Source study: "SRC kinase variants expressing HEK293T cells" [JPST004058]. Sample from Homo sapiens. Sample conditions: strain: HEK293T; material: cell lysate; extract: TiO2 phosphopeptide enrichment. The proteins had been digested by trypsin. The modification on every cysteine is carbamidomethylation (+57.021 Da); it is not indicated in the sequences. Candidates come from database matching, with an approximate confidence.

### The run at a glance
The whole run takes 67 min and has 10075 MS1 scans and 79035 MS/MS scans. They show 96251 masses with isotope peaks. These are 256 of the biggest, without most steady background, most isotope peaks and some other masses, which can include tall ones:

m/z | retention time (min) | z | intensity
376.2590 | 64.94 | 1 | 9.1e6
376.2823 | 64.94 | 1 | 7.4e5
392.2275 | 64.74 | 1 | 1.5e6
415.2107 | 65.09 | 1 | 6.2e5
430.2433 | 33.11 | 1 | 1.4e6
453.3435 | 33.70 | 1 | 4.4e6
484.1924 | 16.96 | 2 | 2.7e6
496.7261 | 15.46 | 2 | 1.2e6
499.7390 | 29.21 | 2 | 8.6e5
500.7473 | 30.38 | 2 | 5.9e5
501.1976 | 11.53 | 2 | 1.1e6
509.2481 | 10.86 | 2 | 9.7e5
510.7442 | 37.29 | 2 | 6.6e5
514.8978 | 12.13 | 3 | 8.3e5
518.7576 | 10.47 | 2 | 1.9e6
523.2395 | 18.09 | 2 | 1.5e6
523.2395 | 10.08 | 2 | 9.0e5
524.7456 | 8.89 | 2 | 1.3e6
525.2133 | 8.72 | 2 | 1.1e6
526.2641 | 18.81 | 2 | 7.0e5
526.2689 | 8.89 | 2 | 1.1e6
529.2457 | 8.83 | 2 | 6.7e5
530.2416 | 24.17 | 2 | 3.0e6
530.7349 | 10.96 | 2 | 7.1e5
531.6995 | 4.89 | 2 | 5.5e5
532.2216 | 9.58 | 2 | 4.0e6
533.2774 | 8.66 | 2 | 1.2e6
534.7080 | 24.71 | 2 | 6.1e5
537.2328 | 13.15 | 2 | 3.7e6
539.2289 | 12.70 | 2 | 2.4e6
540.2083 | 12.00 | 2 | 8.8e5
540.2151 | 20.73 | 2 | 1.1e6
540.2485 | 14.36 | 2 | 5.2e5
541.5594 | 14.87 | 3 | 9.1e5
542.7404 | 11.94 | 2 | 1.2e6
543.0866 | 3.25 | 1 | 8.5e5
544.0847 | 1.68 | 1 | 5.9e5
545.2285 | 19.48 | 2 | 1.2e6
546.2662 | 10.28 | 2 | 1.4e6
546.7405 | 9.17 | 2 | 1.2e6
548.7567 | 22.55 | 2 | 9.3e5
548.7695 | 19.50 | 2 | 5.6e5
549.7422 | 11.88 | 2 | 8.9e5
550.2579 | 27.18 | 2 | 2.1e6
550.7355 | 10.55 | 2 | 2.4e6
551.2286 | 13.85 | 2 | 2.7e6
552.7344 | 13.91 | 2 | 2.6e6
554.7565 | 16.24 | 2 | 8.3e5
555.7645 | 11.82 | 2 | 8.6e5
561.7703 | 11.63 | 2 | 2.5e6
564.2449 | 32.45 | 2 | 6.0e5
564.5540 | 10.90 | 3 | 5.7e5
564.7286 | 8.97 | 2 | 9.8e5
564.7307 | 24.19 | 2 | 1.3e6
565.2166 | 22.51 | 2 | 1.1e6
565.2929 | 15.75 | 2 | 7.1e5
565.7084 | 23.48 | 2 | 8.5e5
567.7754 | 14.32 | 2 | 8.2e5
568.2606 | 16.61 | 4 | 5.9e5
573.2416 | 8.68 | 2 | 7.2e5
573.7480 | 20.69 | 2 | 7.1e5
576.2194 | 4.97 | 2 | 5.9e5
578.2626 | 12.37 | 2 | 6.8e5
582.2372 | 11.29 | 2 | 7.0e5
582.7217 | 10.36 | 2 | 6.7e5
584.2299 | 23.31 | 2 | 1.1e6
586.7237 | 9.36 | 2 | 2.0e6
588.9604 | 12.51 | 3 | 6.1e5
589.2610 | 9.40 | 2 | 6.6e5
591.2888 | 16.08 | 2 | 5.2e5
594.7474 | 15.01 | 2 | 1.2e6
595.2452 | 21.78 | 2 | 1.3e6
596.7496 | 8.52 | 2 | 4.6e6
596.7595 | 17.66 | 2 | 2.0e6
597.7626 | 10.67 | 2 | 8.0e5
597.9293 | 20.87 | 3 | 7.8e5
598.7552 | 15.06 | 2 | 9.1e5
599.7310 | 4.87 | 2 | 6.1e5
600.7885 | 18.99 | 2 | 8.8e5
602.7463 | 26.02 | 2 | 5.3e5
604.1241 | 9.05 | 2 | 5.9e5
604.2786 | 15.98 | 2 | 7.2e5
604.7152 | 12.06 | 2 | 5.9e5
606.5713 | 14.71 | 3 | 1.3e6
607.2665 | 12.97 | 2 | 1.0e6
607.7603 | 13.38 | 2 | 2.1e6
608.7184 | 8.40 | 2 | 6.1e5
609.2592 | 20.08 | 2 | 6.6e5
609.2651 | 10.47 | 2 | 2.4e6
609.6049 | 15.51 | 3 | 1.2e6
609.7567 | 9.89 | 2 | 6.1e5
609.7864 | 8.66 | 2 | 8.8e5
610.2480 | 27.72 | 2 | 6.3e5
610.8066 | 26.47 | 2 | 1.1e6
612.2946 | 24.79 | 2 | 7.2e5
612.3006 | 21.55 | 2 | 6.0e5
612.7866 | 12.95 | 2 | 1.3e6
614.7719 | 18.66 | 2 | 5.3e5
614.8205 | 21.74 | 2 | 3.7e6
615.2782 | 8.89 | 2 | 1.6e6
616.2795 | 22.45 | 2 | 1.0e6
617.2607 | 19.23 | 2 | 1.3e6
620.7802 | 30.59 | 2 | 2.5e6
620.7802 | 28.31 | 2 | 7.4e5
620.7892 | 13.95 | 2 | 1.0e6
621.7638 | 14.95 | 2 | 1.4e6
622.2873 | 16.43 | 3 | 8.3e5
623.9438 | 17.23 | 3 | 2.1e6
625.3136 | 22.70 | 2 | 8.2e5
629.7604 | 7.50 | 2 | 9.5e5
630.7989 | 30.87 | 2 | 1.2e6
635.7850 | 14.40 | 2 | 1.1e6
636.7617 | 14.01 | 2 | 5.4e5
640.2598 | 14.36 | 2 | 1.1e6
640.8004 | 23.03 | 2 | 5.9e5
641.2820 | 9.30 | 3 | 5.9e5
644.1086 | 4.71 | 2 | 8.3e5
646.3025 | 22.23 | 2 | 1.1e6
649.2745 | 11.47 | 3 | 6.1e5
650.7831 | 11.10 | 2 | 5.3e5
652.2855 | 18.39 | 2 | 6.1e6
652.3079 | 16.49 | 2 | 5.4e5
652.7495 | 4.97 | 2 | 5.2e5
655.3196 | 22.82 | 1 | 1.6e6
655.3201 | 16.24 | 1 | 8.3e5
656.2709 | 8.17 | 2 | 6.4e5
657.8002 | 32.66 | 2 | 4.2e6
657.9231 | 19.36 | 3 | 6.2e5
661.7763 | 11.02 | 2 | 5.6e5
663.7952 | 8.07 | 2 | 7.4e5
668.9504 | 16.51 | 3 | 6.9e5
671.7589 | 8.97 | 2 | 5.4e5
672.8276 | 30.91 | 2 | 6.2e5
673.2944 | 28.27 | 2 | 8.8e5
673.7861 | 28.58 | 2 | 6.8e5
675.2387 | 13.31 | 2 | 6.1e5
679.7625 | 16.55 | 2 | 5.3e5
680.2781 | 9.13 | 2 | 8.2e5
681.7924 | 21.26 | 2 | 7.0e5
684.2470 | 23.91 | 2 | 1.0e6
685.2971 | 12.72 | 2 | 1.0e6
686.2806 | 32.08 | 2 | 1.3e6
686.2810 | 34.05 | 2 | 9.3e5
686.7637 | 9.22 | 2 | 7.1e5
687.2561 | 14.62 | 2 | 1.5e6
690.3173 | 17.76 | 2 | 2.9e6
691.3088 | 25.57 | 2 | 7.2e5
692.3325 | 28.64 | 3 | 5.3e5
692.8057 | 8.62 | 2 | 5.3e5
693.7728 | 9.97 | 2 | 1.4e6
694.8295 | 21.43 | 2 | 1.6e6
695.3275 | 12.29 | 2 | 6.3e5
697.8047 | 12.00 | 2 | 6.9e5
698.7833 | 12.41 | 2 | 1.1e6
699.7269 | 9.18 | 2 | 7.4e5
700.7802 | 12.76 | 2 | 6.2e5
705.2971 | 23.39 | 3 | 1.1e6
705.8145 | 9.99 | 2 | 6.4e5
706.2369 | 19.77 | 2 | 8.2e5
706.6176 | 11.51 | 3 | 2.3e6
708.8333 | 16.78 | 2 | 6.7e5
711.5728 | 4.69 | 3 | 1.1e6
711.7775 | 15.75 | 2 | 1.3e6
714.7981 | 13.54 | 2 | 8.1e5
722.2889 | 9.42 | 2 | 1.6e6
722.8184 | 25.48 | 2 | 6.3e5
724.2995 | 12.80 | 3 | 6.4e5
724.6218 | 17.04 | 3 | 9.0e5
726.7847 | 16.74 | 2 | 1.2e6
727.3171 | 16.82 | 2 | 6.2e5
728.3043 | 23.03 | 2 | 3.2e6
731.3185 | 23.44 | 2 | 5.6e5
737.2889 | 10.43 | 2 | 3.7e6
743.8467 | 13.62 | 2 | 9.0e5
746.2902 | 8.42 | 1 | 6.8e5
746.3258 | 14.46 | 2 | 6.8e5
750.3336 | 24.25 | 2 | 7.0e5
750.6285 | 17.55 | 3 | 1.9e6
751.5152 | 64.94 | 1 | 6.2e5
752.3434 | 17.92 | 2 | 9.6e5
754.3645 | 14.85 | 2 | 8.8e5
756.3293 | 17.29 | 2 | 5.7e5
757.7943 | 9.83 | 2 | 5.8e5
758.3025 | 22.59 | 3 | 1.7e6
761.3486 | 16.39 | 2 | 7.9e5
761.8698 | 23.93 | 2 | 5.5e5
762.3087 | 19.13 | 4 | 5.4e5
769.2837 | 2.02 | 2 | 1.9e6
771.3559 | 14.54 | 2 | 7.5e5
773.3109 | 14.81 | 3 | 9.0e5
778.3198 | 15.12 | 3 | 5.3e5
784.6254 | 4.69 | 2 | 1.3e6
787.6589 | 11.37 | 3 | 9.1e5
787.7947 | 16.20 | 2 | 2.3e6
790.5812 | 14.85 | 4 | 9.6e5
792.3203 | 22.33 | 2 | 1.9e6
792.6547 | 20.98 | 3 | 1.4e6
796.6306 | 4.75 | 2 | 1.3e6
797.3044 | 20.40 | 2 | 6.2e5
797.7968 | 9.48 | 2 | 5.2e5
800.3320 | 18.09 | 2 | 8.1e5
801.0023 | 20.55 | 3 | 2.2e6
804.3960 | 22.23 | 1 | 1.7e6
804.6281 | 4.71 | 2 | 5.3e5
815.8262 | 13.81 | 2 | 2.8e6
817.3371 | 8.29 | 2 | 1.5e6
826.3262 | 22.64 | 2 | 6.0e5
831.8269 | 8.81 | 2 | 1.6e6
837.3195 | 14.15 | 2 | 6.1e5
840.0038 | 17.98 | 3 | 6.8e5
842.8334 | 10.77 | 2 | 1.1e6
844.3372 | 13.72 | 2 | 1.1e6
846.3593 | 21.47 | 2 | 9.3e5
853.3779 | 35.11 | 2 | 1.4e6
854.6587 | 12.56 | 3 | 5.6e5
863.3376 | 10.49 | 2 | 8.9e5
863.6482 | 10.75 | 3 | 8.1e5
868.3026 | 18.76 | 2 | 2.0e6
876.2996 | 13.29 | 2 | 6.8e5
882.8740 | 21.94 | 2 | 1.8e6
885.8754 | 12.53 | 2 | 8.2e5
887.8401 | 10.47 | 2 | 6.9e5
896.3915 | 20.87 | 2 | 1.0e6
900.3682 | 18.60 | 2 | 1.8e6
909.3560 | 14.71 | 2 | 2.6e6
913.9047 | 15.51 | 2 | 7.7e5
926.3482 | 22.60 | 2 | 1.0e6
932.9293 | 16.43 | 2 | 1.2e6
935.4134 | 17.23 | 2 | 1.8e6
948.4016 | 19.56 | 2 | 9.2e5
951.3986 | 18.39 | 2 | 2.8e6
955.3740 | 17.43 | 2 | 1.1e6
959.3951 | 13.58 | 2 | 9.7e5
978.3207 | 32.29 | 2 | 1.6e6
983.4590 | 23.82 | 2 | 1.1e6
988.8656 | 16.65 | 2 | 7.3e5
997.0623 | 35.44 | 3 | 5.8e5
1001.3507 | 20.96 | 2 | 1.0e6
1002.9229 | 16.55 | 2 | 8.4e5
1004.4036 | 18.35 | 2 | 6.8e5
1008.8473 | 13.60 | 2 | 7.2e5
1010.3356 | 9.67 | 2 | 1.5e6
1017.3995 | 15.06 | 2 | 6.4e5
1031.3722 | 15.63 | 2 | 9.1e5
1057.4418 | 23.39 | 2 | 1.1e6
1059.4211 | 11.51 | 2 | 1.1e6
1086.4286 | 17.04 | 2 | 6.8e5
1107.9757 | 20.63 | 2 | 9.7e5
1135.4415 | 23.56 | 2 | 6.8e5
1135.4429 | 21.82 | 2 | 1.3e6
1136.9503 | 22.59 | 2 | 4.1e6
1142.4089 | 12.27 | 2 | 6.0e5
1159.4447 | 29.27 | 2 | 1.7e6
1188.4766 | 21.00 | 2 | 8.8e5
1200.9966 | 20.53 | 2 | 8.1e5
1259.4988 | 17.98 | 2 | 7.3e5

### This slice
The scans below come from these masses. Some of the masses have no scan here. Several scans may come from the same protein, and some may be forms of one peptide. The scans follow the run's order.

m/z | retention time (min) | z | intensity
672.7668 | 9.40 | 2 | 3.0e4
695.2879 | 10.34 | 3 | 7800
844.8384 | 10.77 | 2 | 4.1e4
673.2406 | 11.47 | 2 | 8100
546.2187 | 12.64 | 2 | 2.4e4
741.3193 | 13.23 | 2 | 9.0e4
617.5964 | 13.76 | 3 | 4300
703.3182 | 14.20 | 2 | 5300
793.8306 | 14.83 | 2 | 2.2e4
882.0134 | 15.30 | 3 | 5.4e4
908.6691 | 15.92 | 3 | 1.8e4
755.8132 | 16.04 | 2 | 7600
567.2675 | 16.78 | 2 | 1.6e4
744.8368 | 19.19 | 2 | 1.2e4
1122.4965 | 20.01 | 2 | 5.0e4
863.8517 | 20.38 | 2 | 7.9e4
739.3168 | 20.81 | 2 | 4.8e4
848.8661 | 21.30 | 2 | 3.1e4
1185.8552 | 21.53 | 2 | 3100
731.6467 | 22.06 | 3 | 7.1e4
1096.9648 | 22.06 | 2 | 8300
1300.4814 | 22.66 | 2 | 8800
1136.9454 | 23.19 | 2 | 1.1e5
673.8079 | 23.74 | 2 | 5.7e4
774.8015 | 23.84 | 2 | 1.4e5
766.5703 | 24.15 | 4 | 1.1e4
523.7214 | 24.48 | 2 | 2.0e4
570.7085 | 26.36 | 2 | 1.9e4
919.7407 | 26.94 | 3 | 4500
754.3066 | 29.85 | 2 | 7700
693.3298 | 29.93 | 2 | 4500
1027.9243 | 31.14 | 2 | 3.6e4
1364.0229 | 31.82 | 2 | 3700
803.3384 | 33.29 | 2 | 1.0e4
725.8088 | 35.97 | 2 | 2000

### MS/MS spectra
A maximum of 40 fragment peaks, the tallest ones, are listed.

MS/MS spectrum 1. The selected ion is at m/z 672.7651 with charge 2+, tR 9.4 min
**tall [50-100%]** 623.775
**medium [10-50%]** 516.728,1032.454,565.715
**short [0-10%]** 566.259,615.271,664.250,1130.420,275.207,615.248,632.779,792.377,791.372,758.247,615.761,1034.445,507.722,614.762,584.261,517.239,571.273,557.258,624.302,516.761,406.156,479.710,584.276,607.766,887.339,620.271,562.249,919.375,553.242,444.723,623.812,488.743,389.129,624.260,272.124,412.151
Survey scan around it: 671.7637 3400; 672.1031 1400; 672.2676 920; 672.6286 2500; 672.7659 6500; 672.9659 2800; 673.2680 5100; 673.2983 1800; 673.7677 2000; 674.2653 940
Assignments:
275.207,y2 +KK
791.372,y6
1130.420,y9 +GS[Phospho]D
565.715,y9^2
615.248,y10^2 +V
272.124,b3 +DVG
516.728,y9-98^2
566.259,y10-98^2
623.775,parent-98^2
664.250,parent-17^2
Assignment: DVGS[Phospho]DEEEEKK
Confidence: high

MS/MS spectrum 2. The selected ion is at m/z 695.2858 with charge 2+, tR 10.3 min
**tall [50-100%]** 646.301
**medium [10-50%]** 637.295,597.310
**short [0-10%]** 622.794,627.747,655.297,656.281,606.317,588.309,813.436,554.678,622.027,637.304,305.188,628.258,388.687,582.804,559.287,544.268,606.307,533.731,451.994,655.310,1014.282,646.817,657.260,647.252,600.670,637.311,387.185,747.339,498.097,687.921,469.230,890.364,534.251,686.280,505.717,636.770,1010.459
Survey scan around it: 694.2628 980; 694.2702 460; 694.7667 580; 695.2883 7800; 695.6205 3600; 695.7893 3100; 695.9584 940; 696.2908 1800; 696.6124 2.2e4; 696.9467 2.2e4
Assignments:
656.281,y6
534.251,y10-98^2
890.364,b8-98
646.301,parent-98^2
686.280,parent-18^2
Assignment: SHRS[Phospho]SVSS[Phospho]VGAR
Confidence: very low
Close rivals: SHRS[Phospho]SVS[Phospho]SVGAR (very low); SHRSS[Phospho]VSS[Phospho]VGAR (very low); SHRSS[Phospho]VS[Phospho]SVGAR (very low)
The fragments leave the site open.

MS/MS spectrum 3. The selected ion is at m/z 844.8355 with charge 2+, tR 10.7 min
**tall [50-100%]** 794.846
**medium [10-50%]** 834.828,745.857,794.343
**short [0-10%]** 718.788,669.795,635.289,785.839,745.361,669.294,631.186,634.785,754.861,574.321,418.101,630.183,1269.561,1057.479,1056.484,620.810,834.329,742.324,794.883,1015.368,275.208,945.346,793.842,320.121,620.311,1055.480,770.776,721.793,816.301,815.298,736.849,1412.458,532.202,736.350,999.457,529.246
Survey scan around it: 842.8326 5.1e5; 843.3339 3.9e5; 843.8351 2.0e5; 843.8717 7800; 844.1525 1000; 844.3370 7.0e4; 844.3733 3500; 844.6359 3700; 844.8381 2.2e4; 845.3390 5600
Assignments:
275.208,y2 +KK
529.246,b5-98
Assignment: S[Phospho]RSESETS[Phospho]TM[Oxidation]AAKK
Confidence: very low
Close rivals: SRSES[Phospho]ETS[Phospho]TM[Oxidation]AAKK (very low); SRS[Phospho]ESETS[Phospho]TM[Oxidation]AAKK (very low); S[Phospho]RSESETST[Phospho]M[Oxidation]AAKK (very low)
The fragments leave the site open.

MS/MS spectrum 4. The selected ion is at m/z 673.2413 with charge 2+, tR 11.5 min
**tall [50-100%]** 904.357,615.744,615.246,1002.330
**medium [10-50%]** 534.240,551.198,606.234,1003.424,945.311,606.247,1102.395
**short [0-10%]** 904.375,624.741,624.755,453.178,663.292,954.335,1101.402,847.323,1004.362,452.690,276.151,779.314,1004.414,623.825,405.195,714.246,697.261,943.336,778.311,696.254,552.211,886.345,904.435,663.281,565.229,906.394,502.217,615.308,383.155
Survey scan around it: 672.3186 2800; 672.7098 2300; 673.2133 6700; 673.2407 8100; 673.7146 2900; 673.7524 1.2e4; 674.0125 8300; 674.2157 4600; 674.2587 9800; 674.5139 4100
Assignments:
276.151,y2 +EK
405.195,y3 +E
534.240,y4 +E
663.281,y5 +E
778.311,y6 +D
945.311,y7 +S[Phospho]
1002.330,y8 +G
1101.402,y9 +V
551.198,y9^2
847.323,y7-98
904.357,y8-98
1003.424,y9-98
502.217,y9-98^2
383.155,b4-18
714.246,b7-98
Assignment: EDVGS[Phospho]DEEEEK
Confidence: high

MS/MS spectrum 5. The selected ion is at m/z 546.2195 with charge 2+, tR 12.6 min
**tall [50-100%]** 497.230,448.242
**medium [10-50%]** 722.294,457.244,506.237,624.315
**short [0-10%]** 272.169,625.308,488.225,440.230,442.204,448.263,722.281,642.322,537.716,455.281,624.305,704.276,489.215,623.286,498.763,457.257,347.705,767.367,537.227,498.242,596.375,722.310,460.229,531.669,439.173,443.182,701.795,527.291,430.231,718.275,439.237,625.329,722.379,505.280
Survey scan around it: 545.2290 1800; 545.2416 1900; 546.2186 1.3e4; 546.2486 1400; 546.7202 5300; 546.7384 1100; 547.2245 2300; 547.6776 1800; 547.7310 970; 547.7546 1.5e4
Assignments:
272.169,y2 +PR
439.173,y3 +S[Phospho]
442.204,b4-98
722.281,b6-98
497.230,parent-98^2
Assignment: RSES[Phospho]LS[Phospho]PR
Confidence: low
Close rivals: RS[Phospho]ESLS[Phospho]PR (very low)
The fragments leave the site open.

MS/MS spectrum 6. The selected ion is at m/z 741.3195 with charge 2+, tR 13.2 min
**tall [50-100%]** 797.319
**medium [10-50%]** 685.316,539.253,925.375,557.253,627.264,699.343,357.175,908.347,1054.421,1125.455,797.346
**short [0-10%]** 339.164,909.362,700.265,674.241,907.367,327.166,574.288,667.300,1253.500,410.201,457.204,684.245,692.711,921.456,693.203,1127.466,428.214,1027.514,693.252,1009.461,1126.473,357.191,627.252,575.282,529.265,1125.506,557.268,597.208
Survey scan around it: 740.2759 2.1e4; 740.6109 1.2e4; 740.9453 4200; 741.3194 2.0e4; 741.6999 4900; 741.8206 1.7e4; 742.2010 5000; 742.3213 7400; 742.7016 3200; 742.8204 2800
Assignments:
700.265,y6
797.319,y7 +P
925.375,y8 +Q
1054.421,y9 +E
1125.455,y10 +A
1253.500,y11 +Q
627.264,y11^2
357.175,b3 +EVQ
428.214,b4 +A
557.253,b5 +E
685.316,b6 +Q
699.343,y7-98
907.367,y8-18
908.347,y8-17
339.164,b3-18
410.201,b4-18
667.300,b6-18
529.265,a5
457.204,int QAEQ
Assignment: EVQAEQPSSSS[Phospho]PR
Confidence: low
Close rivals: EVQAEQPSSS[Phospho]SPR (very low); EVQAEQPSS[Phospho]SSPR (very low); EVQAEQPS[Phospho]SSSPR (very low)
The fragments leave the site open.

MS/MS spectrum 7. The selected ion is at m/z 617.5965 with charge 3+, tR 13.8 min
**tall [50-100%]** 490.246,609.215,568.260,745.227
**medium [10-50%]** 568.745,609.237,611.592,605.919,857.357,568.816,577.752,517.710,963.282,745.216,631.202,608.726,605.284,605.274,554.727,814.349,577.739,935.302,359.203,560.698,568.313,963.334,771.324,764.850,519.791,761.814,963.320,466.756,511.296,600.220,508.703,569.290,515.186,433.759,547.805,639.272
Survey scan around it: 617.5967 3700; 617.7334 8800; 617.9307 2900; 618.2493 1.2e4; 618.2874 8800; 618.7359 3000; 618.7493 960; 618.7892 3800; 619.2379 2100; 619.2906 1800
Assignments:
857.357,y14^2
639.272,b6
761.814,y12-17^2
611.592,parent-18^3
Assignment: HSSPTEERDEPAY[Phospho]PR
Confidence: low
Close rivals: HSS[Phospho]PTEERDEPAYPR (very low)
The fragments leave the site open.

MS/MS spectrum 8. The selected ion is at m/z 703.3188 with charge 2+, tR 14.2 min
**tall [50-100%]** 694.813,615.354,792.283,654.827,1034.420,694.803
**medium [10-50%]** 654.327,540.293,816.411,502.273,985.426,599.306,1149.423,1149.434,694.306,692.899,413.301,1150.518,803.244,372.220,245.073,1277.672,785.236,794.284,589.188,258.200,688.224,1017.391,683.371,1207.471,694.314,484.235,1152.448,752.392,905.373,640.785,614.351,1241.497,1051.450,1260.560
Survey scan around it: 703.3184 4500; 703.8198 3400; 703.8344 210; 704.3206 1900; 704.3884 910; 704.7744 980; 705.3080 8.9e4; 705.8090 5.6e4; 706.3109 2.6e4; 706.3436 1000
Assignments:
792.283,y6
905.373,y7 +L
1034.420,y8 +E
1149.434,y9 +D
372.220,b3 +KKD
614.351,b5 +EL
816.411,b7 +SD
688.224,y5-17
1017.391,y8-17
484.235,b4-17
683.371,b6-18
1241.497,b10-18
654.327,parent-98^2
694.314,parent-18^2
694.803,parent-17^2
654.827,parent-98^2 isotope
Assignment: KKDELSDY[Phospho]AEK
Confidence: high

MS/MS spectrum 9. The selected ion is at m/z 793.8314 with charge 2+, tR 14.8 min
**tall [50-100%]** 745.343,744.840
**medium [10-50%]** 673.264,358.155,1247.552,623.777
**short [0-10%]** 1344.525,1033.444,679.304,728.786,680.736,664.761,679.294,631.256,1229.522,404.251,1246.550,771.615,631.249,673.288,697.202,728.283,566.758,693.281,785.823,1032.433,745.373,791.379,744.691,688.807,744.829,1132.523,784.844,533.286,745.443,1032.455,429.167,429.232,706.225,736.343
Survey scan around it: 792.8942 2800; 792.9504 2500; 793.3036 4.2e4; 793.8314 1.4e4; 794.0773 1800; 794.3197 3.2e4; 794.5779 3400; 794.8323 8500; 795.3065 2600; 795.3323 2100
Assignments:
404.251,y3 +EKK
791.379,y6 +EEE
1344.525,y11
1032.455,y9-98
1246.550,y11-98
623.777,y11-98^2
728.283,y12-18^2
744.840,parent-98^2
728.786,y12-18^2 isotope
745.343,parent-98^2 isotope
Assignment: IEDVGS[Phospho]DEEEEKK
Confidence: fairly high

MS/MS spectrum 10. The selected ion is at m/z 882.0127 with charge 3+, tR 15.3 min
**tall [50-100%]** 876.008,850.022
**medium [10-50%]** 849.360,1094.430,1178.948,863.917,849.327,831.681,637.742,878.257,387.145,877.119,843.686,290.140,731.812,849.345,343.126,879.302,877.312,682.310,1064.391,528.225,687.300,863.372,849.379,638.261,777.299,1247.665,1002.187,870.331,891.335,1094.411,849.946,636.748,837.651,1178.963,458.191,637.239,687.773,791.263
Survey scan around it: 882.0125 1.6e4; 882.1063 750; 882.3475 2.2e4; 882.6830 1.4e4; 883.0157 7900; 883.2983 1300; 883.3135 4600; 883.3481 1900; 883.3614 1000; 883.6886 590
Assignments:
863.372,y7
637.239,y10^2 +S[Phospho]DK
687.773,y11^2 +T
387.145,b4
458.191,b5 +A
891.335,b17^2
682.310,y12-98^2
849.345,parent-98^3
876.008,parent-18^3
637.742,y10^2 isotope
Assignment: EGEAAGGDHETESTS[Phospho]DKETDIDDR
Confidence: medium
Close rivals: EGEAAGGDHETEST[Phospho]SDKETDIDDR (very low); EGEAAGGDHETES[Phospho]TSDKETDIDDR (very low)
The fragments leave the site open.

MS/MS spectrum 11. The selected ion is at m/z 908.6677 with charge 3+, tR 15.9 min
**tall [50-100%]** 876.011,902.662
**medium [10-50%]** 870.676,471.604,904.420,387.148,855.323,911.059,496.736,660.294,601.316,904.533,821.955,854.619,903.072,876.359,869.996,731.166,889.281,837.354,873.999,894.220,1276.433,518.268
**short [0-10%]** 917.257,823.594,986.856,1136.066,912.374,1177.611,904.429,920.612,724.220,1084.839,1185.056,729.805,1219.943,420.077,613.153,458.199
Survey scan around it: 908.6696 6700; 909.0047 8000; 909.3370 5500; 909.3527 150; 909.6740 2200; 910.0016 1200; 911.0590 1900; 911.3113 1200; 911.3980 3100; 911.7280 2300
Assignments:
387.148,b4
876.011,parent-98^3
902.662,parent-18^3
Assignment: EGEAAGGDHETESTS[Phospho]DKET[Phospho]DIDDR
Confidence: very low
Close rivals: EGEAAGGDHETES[Phospho]TS[Phospho]DKETDIDDR (very low); EGEAAGGDHETES[Phospho]TSDKET[Phospho]DIDDR (very low); EGEAAGGDHET[Phospho]ESTS[Phospho]DKETDIDDR (very low)
The fragments leave the site open.

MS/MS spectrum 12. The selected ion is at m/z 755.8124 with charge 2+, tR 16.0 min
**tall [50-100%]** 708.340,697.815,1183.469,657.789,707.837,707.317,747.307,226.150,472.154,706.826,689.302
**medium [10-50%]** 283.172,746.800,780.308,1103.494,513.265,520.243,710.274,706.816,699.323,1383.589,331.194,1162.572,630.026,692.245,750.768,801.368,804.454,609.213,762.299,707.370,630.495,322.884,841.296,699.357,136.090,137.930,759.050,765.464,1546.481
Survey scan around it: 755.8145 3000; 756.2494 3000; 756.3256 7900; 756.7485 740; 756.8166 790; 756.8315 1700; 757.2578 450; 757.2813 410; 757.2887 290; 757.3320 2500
Assignments:
331.194,y3 +SPK
801.368,y6 +S[Phospho]RF
520.243,y8^2 +HT
472.154,b3 +VY[Phospho]E
609.213,b4 +H
804.454,y7-98
692.245,b5-18
706.826,parent-98^2
746.800,parent-18^2
747.307,parent-17^2
Assignment: VY[Phospho]EHTS[Phospho]RFSPK
Confidence: low
Close rivals: VY[Phospho]EHTSRFS[Phospho]PK (very low)
The fragments leave the site open.

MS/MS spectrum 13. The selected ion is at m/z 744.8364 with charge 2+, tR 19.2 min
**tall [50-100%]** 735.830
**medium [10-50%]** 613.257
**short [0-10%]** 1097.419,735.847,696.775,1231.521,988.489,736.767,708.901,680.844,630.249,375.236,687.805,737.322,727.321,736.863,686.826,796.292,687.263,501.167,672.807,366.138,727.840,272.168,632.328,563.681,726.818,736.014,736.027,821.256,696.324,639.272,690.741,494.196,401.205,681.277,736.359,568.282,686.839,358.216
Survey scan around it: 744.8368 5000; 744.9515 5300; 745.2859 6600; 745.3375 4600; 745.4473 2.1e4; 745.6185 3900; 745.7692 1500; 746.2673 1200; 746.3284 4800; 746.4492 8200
Assignments:
632.328,y5
988.489,y8 +IDQ
1231.521,y9 +Y[Phospho]
501.167,b3 +EKY[Phospho]
1097.419,b8-18
735.830,parent-18^2
Assignment: EKY[Phospho]IDQEELNK
Confidence: fairly high

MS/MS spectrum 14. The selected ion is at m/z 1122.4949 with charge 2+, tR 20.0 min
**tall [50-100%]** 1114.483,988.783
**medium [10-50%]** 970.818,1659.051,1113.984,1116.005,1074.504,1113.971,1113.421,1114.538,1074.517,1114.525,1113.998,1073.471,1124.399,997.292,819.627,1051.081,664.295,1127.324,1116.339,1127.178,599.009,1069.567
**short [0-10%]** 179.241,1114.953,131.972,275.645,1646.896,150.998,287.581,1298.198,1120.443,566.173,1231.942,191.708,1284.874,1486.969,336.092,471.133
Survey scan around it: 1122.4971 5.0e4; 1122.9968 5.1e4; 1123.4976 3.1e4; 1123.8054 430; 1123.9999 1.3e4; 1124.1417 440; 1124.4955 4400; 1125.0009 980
Assignments: none made
Assignment: unknown

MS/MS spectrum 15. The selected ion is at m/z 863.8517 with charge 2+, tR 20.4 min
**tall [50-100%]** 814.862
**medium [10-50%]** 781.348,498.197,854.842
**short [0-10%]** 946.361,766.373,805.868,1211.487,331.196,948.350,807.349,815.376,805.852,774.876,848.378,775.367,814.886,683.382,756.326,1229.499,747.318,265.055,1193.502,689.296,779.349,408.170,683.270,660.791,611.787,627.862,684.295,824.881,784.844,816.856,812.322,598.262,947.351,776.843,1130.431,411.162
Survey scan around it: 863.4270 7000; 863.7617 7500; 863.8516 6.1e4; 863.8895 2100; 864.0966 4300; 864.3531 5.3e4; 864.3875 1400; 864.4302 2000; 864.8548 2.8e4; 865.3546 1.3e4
Assignments:
331.196,y3 +PSK
498.197,y4 +S[Phospho]
684.295,y6 +SV
781.348,y7 +P
948.350,y8 +S[Phospho]
779.349,b6
1130.431,b9 +S[Phospho]PS
1229.499,b10 +V
848.378,b7-98
1211.487,b10-18
814.862,parent-98^2
854.842,parent-18^2
Assignment: FMEQSRS[Phospho]PSVS[Phospho]PSK
Confidence: medium
Close rivals: FMEQSRS[Phospho]PSVSPS[Phospho]K (very low)
The fragments leave the site open.

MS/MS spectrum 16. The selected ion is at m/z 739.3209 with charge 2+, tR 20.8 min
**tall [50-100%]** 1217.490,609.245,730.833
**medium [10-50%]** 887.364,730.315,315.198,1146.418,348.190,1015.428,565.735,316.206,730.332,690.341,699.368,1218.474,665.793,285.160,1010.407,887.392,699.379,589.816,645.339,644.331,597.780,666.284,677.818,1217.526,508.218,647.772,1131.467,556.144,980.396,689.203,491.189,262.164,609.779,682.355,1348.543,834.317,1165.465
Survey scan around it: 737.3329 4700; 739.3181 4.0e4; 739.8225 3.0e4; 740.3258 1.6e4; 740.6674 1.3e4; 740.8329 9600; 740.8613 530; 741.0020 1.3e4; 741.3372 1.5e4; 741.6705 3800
Assignments:
315.198,y3 +PAK
644.331,y6 +NSQ
887.364,y7 +Y[Phospho]
1015.428,y8 +Q
508.218,y8^2
565.735,y9^2 +D
1217.490,y10 +S
609.245,y10^2
665.793,y11^2 +L
348.190,b3 +FLS
834.317,b6 +DQY[Phospho]
1146.418,b9-17
690.341,parent-98^2
730.315,parent-18^2
Assignment: FLSDQY[Phospho]NSQPAK
Confidence: high

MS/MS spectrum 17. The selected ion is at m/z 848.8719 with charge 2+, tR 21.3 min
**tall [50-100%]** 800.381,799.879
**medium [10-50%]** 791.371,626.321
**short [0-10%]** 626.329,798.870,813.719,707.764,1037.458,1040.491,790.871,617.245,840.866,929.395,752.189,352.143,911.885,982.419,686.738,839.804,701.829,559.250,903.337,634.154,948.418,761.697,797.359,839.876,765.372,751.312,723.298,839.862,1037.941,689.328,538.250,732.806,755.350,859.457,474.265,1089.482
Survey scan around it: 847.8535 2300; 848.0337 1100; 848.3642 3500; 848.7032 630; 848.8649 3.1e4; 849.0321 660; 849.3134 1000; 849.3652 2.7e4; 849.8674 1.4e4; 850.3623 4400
Assignments:
474.265,y4
626.329,y11^2
791.371,y13^2 +YS[Phospho]
799.879,parent-98^2
839.862,parent-18^2
800.381,parent-98^2 isotope
Assignment: DYS[Phospho]PSRNPPEVEAR
Confidence: very low
Close rivals: DY[Phospho]SPSRNPPEVEAR (very low); DYSPS[Phospho]RNPPEVEAR (very low)
The fragments leave the site open.

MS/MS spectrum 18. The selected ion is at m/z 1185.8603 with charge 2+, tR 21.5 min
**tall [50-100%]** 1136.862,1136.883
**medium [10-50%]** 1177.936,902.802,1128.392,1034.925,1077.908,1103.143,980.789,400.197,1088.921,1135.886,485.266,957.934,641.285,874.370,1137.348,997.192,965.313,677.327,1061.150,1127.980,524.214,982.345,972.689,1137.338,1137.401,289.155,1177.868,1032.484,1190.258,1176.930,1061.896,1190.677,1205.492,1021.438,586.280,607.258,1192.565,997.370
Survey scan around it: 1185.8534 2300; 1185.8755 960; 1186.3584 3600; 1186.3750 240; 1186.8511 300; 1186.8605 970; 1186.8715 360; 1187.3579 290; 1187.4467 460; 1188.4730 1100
Assignments: none made
Assignment: none found

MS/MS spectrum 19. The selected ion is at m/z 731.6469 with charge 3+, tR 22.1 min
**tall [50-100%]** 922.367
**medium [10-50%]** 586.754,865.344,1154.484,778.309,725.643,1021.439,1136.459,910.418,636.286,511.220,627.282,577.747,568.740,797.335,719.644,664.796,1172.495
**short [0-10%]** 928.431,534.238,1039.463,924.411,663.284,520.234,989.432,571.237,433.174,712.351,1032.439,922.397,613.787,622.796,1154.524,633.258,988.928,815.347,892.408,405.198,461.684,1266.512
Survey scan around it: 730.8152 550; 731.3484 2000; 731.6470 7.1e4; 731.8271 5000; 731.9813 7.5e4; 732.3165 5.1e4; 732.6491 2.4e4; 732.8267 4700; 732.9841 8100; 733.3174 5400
Relative to scan 4, this peptide measures about 847.45 Da heavier. Shared peaks include scan 4's y3, y4, y5 and y6.
Assignments:
405.198,y3 +EEK
534.238,y4 +E
663.284,y5 +E
778.309,y6 +D
865.344,y7 +S
433.174,y7^2
922.367,y8 +G
461.684,y8^2
1021.439,y9 +V
511.220,y9^2
1136.459,y10 +D
568.740,y10^2
633.258,y11^2 +E
924.411,y16^2
988.928,y17^2 +E
1032.439,y18^2 +S
815.347,b7
928.431,b8 +I
1172.495,b10 +ED
586.754,b10^2
636.286,b11^2 +V
664.796,b12^2 +G
571.237,b5-18
797.335,b7-18
910.418,b8-18
1039.463,b9-18
520.234,b9-18^2
1154.484,b10-18
577.747,b10-18^2
627.282,b11-18^2
725.643,parent-18^3
989.432,y17^2 isotope
Assignment: ESEDKPEIEDVGSDEEEEK
Confidence: high

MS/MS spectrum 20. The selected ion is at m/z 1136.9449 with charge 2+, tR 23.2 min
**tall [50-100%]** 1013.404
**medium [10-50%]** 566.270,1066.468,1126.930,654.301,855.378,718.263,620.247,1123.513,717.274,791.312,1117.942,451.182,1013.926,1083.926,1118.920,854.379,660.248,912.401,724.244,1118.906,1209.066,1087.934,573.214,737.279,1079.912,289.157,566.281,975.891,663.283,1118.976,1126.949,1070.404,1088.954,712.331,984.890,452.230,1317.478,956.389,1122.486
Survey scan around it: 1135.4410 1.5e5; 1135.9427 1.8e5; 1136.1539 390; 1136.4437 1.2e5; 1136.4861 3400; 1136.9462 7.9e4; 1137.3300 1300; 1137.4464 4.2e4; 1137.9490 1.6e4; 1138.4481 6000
Assignments:
289.157,y3 +GGR
566.270,y6 +YGG
717.274,b15^2
Assignment: SPDAYSGGHDSSGQSNCYGGGGR
Confidence: low

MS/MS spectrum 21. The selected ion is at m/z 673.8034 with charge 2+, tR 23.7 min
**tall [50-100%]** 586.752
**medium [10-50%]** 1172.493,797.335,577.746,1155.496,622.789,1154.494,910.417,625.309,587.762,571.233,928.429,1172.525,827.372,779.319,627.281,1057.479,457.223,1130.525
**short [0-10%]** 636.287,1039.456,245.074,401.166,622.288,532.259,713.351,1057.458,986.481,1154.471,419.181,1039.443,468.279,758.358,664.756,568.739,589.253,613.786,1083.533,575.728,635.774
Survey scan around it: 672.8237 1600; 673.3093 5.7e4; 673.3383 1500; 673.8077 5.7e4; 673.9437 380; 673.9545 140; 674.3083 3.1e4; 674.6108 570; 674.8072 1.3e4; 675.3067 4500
Against scan 19, the neutral mass is about 846.33 Da lighter. Recurring here: that scan's b8, b10, b10^2 and b11^2.
Assignments:
419.181,y4
532.259,y5 +I
758.358,y7 +PE
1130.525,y10 +EDK
589.253,b5
928.429,b8 +PEI
1057.479,b9 +E
1172.493,b10 +D
586.752,b10^2
636.287,b11^2 +V
401.166,y4-18
571.233,b5-18
797.335,b7-18
910.417,b8-18
1039.456,b9-18
1154.494,b10-18
577.746,b10-18^2
627.281,b11-18^2
468.279,int KPEI
1155.496,b10-18 isotope
Assignment: ESEDKPEIEDVG
Confidence: high

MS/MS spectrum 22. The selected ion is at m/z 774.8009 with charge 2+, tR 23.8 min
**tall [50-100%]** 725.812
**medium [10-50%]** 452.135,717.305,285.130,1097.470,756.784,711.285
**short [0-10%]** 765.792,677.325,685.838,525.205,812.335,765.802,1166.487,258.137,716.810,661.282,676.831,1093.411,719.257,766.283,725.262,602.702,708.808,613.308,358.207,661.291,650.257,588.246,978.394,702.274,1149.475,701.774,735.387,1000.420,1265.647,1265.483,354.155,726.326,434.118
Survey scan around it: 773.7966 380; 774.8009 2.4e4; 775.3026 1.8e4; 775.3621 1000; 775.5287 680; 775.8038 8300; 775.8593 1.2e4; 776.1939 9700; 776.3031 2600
Assignments:
358.207,y3 +PNK
525.205,y4 +S[Phospho]
711.285,y5 +W
812.335,y6 +T
1000.420,y8 +ST
1097.470,y9 +P
285.130,b2 +FH
452.135,b3 +S[Phospho]
613.308,y5-98
1166.487,y10-98
354.155,b3-98
434.118,b3-18
719.257,b6-18
1093.411,b9-98
725.812,parent-98^2
765.792,parent-18^2
766.283,parent-17^2
Assignment: FHS[Phospho]PSTTWS[Phospho]PNK
Confidence: high

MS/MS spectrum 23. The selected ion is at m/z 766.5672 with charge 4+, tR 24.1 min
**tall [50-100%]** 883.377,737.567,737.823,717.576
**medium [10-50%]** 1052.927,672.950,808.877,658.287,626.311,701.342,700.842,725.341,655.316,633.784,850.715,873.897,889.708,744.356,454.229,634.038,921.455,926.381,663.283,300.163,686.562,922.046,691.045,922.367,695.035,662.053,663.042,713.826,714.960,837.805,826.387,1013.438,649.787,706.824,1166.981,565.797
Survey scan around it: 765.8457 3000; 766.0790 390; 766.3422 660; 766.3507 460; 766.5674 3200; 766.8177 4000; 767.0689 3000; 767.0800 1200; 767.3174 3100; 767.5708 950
Assignments:
626.311,y5
700.842,y13^2
744.356,y14^2 +S
808.877,y15^2 +E
922.046,y26^3
454.229,b5
725.341,b8 +AEA
826.387,b9 +T
701.342,y13^2 isotope
Assignment: VAEPGAEATS[Phospho]S[Phospho]TGEESGSEHPPAVPMHNK
Confidence: low
Close rivals: VAEPGAEATSS[Phospho]T[Phospho]GEESGSEHPPAVPMHNK (very low); VAEPGAEATS[Phospho]ST[Phospho]GEESGSEHPPAVPMHNK (very low)
The fragments leave the site open.

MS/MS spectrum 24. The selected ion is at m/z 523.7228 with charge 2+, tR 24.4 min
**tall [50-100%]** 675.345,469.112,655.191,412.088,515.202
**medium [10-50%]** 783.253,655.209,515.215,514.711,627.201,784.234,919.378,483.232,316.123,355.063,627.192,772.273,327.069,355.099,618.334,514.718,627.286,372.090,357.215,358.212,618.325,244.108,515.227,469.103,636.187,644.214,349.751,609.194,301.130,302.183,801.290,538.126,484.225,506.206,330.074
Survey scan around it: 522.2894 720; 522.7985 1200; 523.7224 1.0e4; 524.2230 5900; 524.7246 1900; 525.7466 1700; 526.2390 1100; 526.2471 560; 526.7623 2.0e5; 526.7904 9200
Assignments:
618.325,y5
675.345,y6 +G
372.090,b2 +QY[Phospho]
357.215,y3-18
355.063,b2-17
412.088,b3-17
469.112,b4-17
655.191,b5-17
783.253,b6-18
784.234,b6-17
514.718,parent-18^2
515.202,parent-17^2
244.108,int GW
301.130,int GGW
Assignment: QY[Phospho]GGWEVK
Confidence: fairly high

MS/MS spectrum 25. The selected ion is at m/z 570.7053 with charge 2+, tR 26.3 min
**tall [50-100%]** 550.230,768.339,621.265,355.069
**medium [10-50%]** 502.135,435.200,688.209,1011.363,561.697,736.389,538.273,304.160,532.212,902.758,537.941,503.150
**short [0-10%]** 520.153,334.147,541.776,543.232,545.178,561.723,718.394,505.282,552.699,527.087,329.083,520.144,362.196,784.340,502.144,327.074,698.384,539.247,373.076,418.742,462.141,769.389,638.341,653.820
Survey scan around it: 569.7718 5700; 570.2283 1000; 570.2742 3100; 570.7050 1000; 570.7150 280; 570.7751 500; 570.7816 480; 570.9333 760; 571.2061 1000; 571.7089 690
Assignments:
304.160,y2 +ER
435.200,y3 +M
550.230,y4 +D
621.265,y5 +A
768.339,y6 +F
1011.363,y7 +Y[Phospho]
373.076,b2 +EY[Phospho]
520.144,b3 +F
532.212,y4-18
355.069,b2-18
502.135,b3-18
688.209,b5-18
561.697,parent-18^2
462.141,int Y[Phospho]FA
Assignment: EY[Phospho]FADMER
Confidence: high

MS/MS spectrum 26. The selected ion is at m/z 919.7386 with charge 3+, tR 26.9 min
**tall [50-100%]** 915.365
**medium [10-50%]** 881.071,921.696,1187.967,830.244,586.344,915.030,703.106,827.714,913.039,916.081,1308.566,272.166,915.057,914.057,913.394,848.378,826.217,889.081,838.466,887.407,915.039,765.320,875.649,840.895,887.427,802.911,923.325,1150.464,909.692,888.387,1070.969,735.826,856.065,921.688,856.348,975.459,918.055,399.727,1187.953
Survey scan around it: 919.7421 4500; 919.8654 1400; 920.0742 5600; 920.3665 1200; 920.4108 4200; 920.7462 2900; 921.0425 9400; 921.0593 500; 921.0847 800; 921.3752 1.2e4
Assignments: none made
Assignment: unknown

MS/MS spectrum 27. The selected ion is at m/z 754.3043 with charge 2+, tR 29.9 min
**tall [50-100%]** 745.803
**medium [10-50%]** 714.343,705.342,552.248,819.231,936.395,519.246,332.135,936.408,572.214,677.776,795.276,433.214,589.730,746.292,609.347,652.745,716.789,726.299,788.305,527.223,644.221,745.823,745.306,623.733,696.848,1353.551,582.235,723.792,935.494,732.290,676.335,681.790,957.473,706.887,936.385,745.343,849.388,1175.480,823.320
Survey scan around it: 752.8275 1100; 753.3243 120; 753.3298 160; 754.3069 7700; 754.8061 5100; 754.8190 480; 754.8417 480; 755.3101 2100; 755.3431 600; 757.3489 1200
Assignments:
936.395,y7
1353.551,y10 +CQE
572.214,b5
1175.480,y9-18
716.789,y11-18^2
788.305,b7-98
745.306,parent-18^2
745.803,parent-17^2
Assignment: GPCQES[Phospho]FYNLGR
Confidence: low
Close rivals: GPCQESFY[Phospho]NLGR (very low)
The fragments leave the site open.

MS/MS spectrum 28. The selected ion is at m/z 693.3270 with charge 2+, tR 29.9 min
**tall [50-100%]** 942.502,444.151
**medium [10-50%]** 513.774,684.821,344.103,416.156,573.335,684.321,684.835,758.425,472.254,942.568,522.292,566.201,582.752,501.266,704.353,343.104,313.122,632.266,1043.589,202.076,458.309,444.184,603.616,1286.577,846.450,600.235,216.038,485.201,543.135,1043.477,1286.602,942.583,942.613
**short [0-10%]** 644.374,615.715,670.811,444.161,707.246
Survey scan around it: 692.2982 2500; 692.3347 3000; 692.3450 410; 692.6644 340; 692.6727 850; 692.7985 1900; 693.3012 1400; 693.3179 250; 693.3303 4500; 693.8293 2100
Assignments:
458.309,y4
573.335,y5 +D
644.374,y6 +A
758.425,y7 +N
942.502,y9 +PS
1286.577,y11 +Y[Phospho]T
343.104,b2 +VY[Phospho]
444.151,b3 +T
416.156,a3
684.321,parent-18^2
684.821,parent-17^2
485.201,int PSNAD
Assignment: VY[Phospho]TPSNADIGLR
Confidence: high

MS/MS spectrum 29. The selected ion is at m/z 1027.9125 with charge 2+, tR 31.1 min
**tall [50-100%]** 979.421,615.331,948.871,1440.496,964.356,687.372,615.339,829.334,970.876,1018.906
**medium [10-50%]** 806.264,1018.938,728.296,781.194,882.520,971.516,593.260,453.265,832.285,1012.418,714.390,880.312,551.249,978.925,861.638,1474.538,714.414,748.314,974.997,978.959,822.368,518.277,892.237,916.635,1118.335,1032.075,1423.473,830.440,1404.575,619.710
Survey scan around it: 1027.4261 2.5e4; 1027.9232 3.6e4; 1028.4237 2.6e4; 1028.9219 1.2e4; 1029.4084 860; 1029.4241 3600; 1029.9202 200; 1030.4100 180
Assignments:
518.277,y4
615.339,y5 +P
714.414,y6 +V
948.871,y15^2
1440.496,b12
551.249,y10-17^2
1423.473,b12-17
978.925,parent-98^2
1018.906,parent-18^2
Assignment: SAY[Phospho]QEYDSDSDVPEELK
Confidence: very low
Close rivals: SAYQEYDS[Phospho]DSDVPEELK (very low); SAYQEY[Phospho]DSDSDVPEELK (very low); SAYQEYDSDS[Phospho]DVPEELK (very low)
The fragments leave the site open.

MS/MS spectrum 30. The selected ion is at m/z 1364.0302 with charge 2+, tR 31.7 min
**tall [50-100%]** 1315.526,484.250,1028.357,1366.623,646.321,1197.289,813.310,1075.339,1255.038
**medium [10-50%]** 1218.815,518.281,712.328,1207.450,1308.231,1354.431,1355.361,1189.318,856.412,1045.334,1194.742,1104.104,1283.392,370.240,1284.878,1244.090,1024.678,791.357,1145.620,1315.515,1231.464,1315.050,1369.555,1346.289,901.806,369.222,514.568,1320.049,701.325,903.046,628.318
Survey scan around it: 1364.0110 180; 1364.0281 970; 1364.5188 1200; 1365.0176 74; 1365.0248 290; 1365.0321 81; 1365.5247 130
Assignments:
369.222,y3 +PPR
484.250,y4 +D
1315.526,b12
1315.050,parent-98^2
Assignment: AGEQQLSEPEDMEMEAGDT[Phospho]DDPPR
Confidence: very low
Close rivals: AGEQQLS[Phospho]EPEDMEMEAGDTDDPPR (very low)
The fragments leave the site open.

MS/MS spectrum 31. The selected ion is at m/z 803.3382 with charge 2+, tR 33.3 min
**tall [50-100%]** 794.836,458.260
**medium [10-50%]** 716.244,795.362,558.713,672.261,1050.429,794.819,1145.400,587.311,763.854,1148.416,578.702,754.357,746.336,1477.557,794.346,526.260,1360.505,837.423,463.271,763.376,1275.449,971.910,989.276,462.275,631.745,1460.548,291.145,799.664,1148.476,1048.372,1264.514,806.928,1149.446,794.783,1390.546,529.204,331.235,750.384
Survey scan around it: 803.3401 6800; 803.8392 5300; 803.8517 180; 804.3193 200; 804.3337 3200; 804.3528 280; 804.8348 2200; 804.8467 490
Assignments:
331.235,y3 +LAK
462.275,y4 +M
1148.416,y8
1390.546,y10 +EI
1477.557,y11 +S
458.260,b4
587.311,b5 +E
1275.449,b9
1460.548,y11-17
754.357,parent-98^2
794.346,parent-18^2
794.819,parent-17^2
Assignment: KSEIEY[Phospho]Y[Phospho]AMLAK
Confidence: high

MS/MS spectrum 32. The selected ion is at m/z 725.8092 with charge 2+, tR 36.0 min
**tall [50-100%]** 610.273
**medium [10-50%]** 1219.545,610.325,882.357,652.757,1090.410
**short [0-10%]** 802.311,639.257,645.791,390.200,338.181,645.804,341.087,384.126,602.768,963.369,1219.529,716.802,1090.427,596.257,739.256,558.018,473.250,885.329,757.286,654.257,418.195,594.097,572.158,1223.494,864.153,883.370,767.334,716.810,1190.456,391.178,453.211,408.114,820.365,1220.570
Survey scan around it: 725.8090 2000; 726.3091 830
Assignments:
338.181,y2 +YR
453.211,y3 +D
1219.545,y9
610.273,y9^2
645.791,y10^2 +A
572.158,b4
885.329,b7 +ALE
716.802,parent-18^2
654.257,int PY[Phospho]ALE
767.334,int PY[Phospho]ALEL
Assignment: CAPY[Phospho]ALELDYR
Confidence: high

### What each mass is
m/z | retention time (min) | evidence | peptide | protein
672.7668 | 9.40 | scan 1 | DVGS[Phospho]DEEEEKK | HSP90AA1 (or a close relative)
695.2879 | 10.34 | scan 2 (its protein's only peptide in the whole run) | SHRS[Phospho]SVSS[Phospho]VGAR (only a guess) | FRMD8P1 (or a close relative), if the peptide is right (rests on one peptide)
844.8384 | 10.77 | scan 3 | S[Phospho]RSESETS[Phospho]TM[Oxidation]AAKK (only a guess) | ARK2N, if the peptide is right
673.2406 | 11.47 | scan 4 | EDVGS[Phospho]DEEEEK | HSP90AA1 (or a close relative)
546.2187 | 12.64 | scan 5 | RSES[Phospho]LS[Phospho]PR (site uncertain) | SCAF11
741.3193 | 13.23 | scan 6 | EVQAEQPSSSS[Phospho]PR (site uncertain) | RBMX2
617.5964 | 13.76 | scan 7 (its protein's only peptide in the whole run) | HSSPTEERDEPAY[Phospho]PR (only a guess) | MAP3K4, if the peptide is right (rests on one peptide)
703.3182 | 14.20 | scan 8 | KKDELSDY[Phospho]AEK | ATRX
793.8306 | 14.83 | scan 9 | IEDVGS[Phospho]DEEEEKK | HSP90AA1 (or a close relative)
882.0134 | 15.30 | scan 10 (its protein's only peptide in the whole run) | EGEAAGGDHETESTS[Phospho]DKETDIDDR (site uncertain) | CDS1 (rests on one peptide)
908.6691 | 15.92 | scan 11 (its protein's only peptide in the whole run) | EGEAAGGDHETESTS[Phospho]DKET[Phospho]DIDDR (only a guess) | CDS1, if the peptide is right (rests on one peptide)
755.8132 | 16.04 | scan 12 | VY[Phospho]EHTS[Phospho]RFSPK (site uncertain) | ATRX
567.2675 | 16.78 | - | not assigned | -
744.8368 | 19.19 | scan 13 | EKY[Phospho]IDQEELNK | HSP90AA1 (or a close relative)
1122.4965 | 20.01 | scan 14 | not assigned | -
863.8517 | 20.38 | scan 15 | FMEQSRS[Phospho]PSVS[Phospho]PSK (site uncertain) | VPS50
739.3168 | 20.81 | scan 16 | FLSDQY[Phospho]NSQPAK | RADX
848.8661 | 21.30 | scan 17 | DYS[Phospho]PSRNPPEVEAR (only a guess) | FBRSL1, if the peptide is right
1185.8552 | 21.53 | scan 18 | not assigned | -
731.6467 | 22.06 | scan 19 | ESEDKPEIEDVGSDEEEEK | HSP90AA1
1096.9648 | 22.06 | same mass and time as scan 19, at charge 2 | ESEDKPEIEDVGSDEEEEK | HSP90AA1
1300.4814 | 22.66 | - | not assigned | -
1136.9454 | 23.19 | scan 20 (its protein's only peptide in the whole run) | SPDAYSGGHDSSGQSNCYGGGGR (only a guess) | RBMXL3, if the peptide is right (rests on one peptide)
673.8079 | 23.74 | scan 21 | ESEDKPEIEDVG | HSP90AA1
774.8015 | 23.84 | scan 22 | FHS[Phospho]PSTTWS[Phospho]PNK | SCAF11
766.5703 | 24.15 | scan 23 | VAEPGAEATS[Phospho]S[Phospho]TGEESGSEHPPAVPMHNK (only a guess) | RRP1B, if the peptide is right
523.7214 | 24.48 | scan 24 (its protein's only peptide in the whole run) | QY[Phospho]GGWEVK | EXOC2 (rests on one peptide)
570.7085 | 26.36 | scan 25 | EY[Phospho]FADMER | TOP2B
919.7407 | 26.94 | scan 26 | not assigned | -
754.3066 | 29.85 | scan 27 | GPCQES[Phospho]FYNLGR (site uncertain) | GTF3C3
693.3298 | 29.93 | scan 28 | VY[Phospho]TPSNADIGLR | PDE12
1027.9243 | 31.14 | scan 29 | SAY[Phospho]QEYDSDSDVPEELK (only a guess) | VPS50, if the peptide is right
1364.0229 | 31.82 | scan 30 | AGEQQLSEPEDMEMEAGDT[Phospho]DDPPR (only a guess) | USP7, if the peptide is right
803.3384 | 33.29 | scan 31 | KSEIEY[Phospho]Y[Phospho]AMLAK | RPL30
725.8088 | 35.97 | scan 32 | CAPY[Phospho]ALELDYR | PDE12

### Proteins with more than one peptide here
- Scans 1, 4, 9, 13, 19 and 21: 6 peptides of Heat shock protein HSP 90-alpha (HSP90AA1, P07900). These scans cover residues 251-270 and 282-292 of its 732 residues. 4 of the peptides could also come from a close relative.
- Scans 5 and 22: 2 peptides of Protein SCAF11 (SCAF11, Q99590). These scans cover residues 794-805 and 877-884 of its 1463 residues.
- Scans 8 and 12: 2 peptides of Transcriptional regulator ATRX (ATRX, P46100). These scans cover residues 308-318 and 1056-1066 of its 2492 residues.
- Scans 28 and 32: 2 peptides of 2',5'-phosphodiesterase 12 (PDE12, Q6L8Q7). These scans cover residues 234-245 and 321-331 of its 609 residues.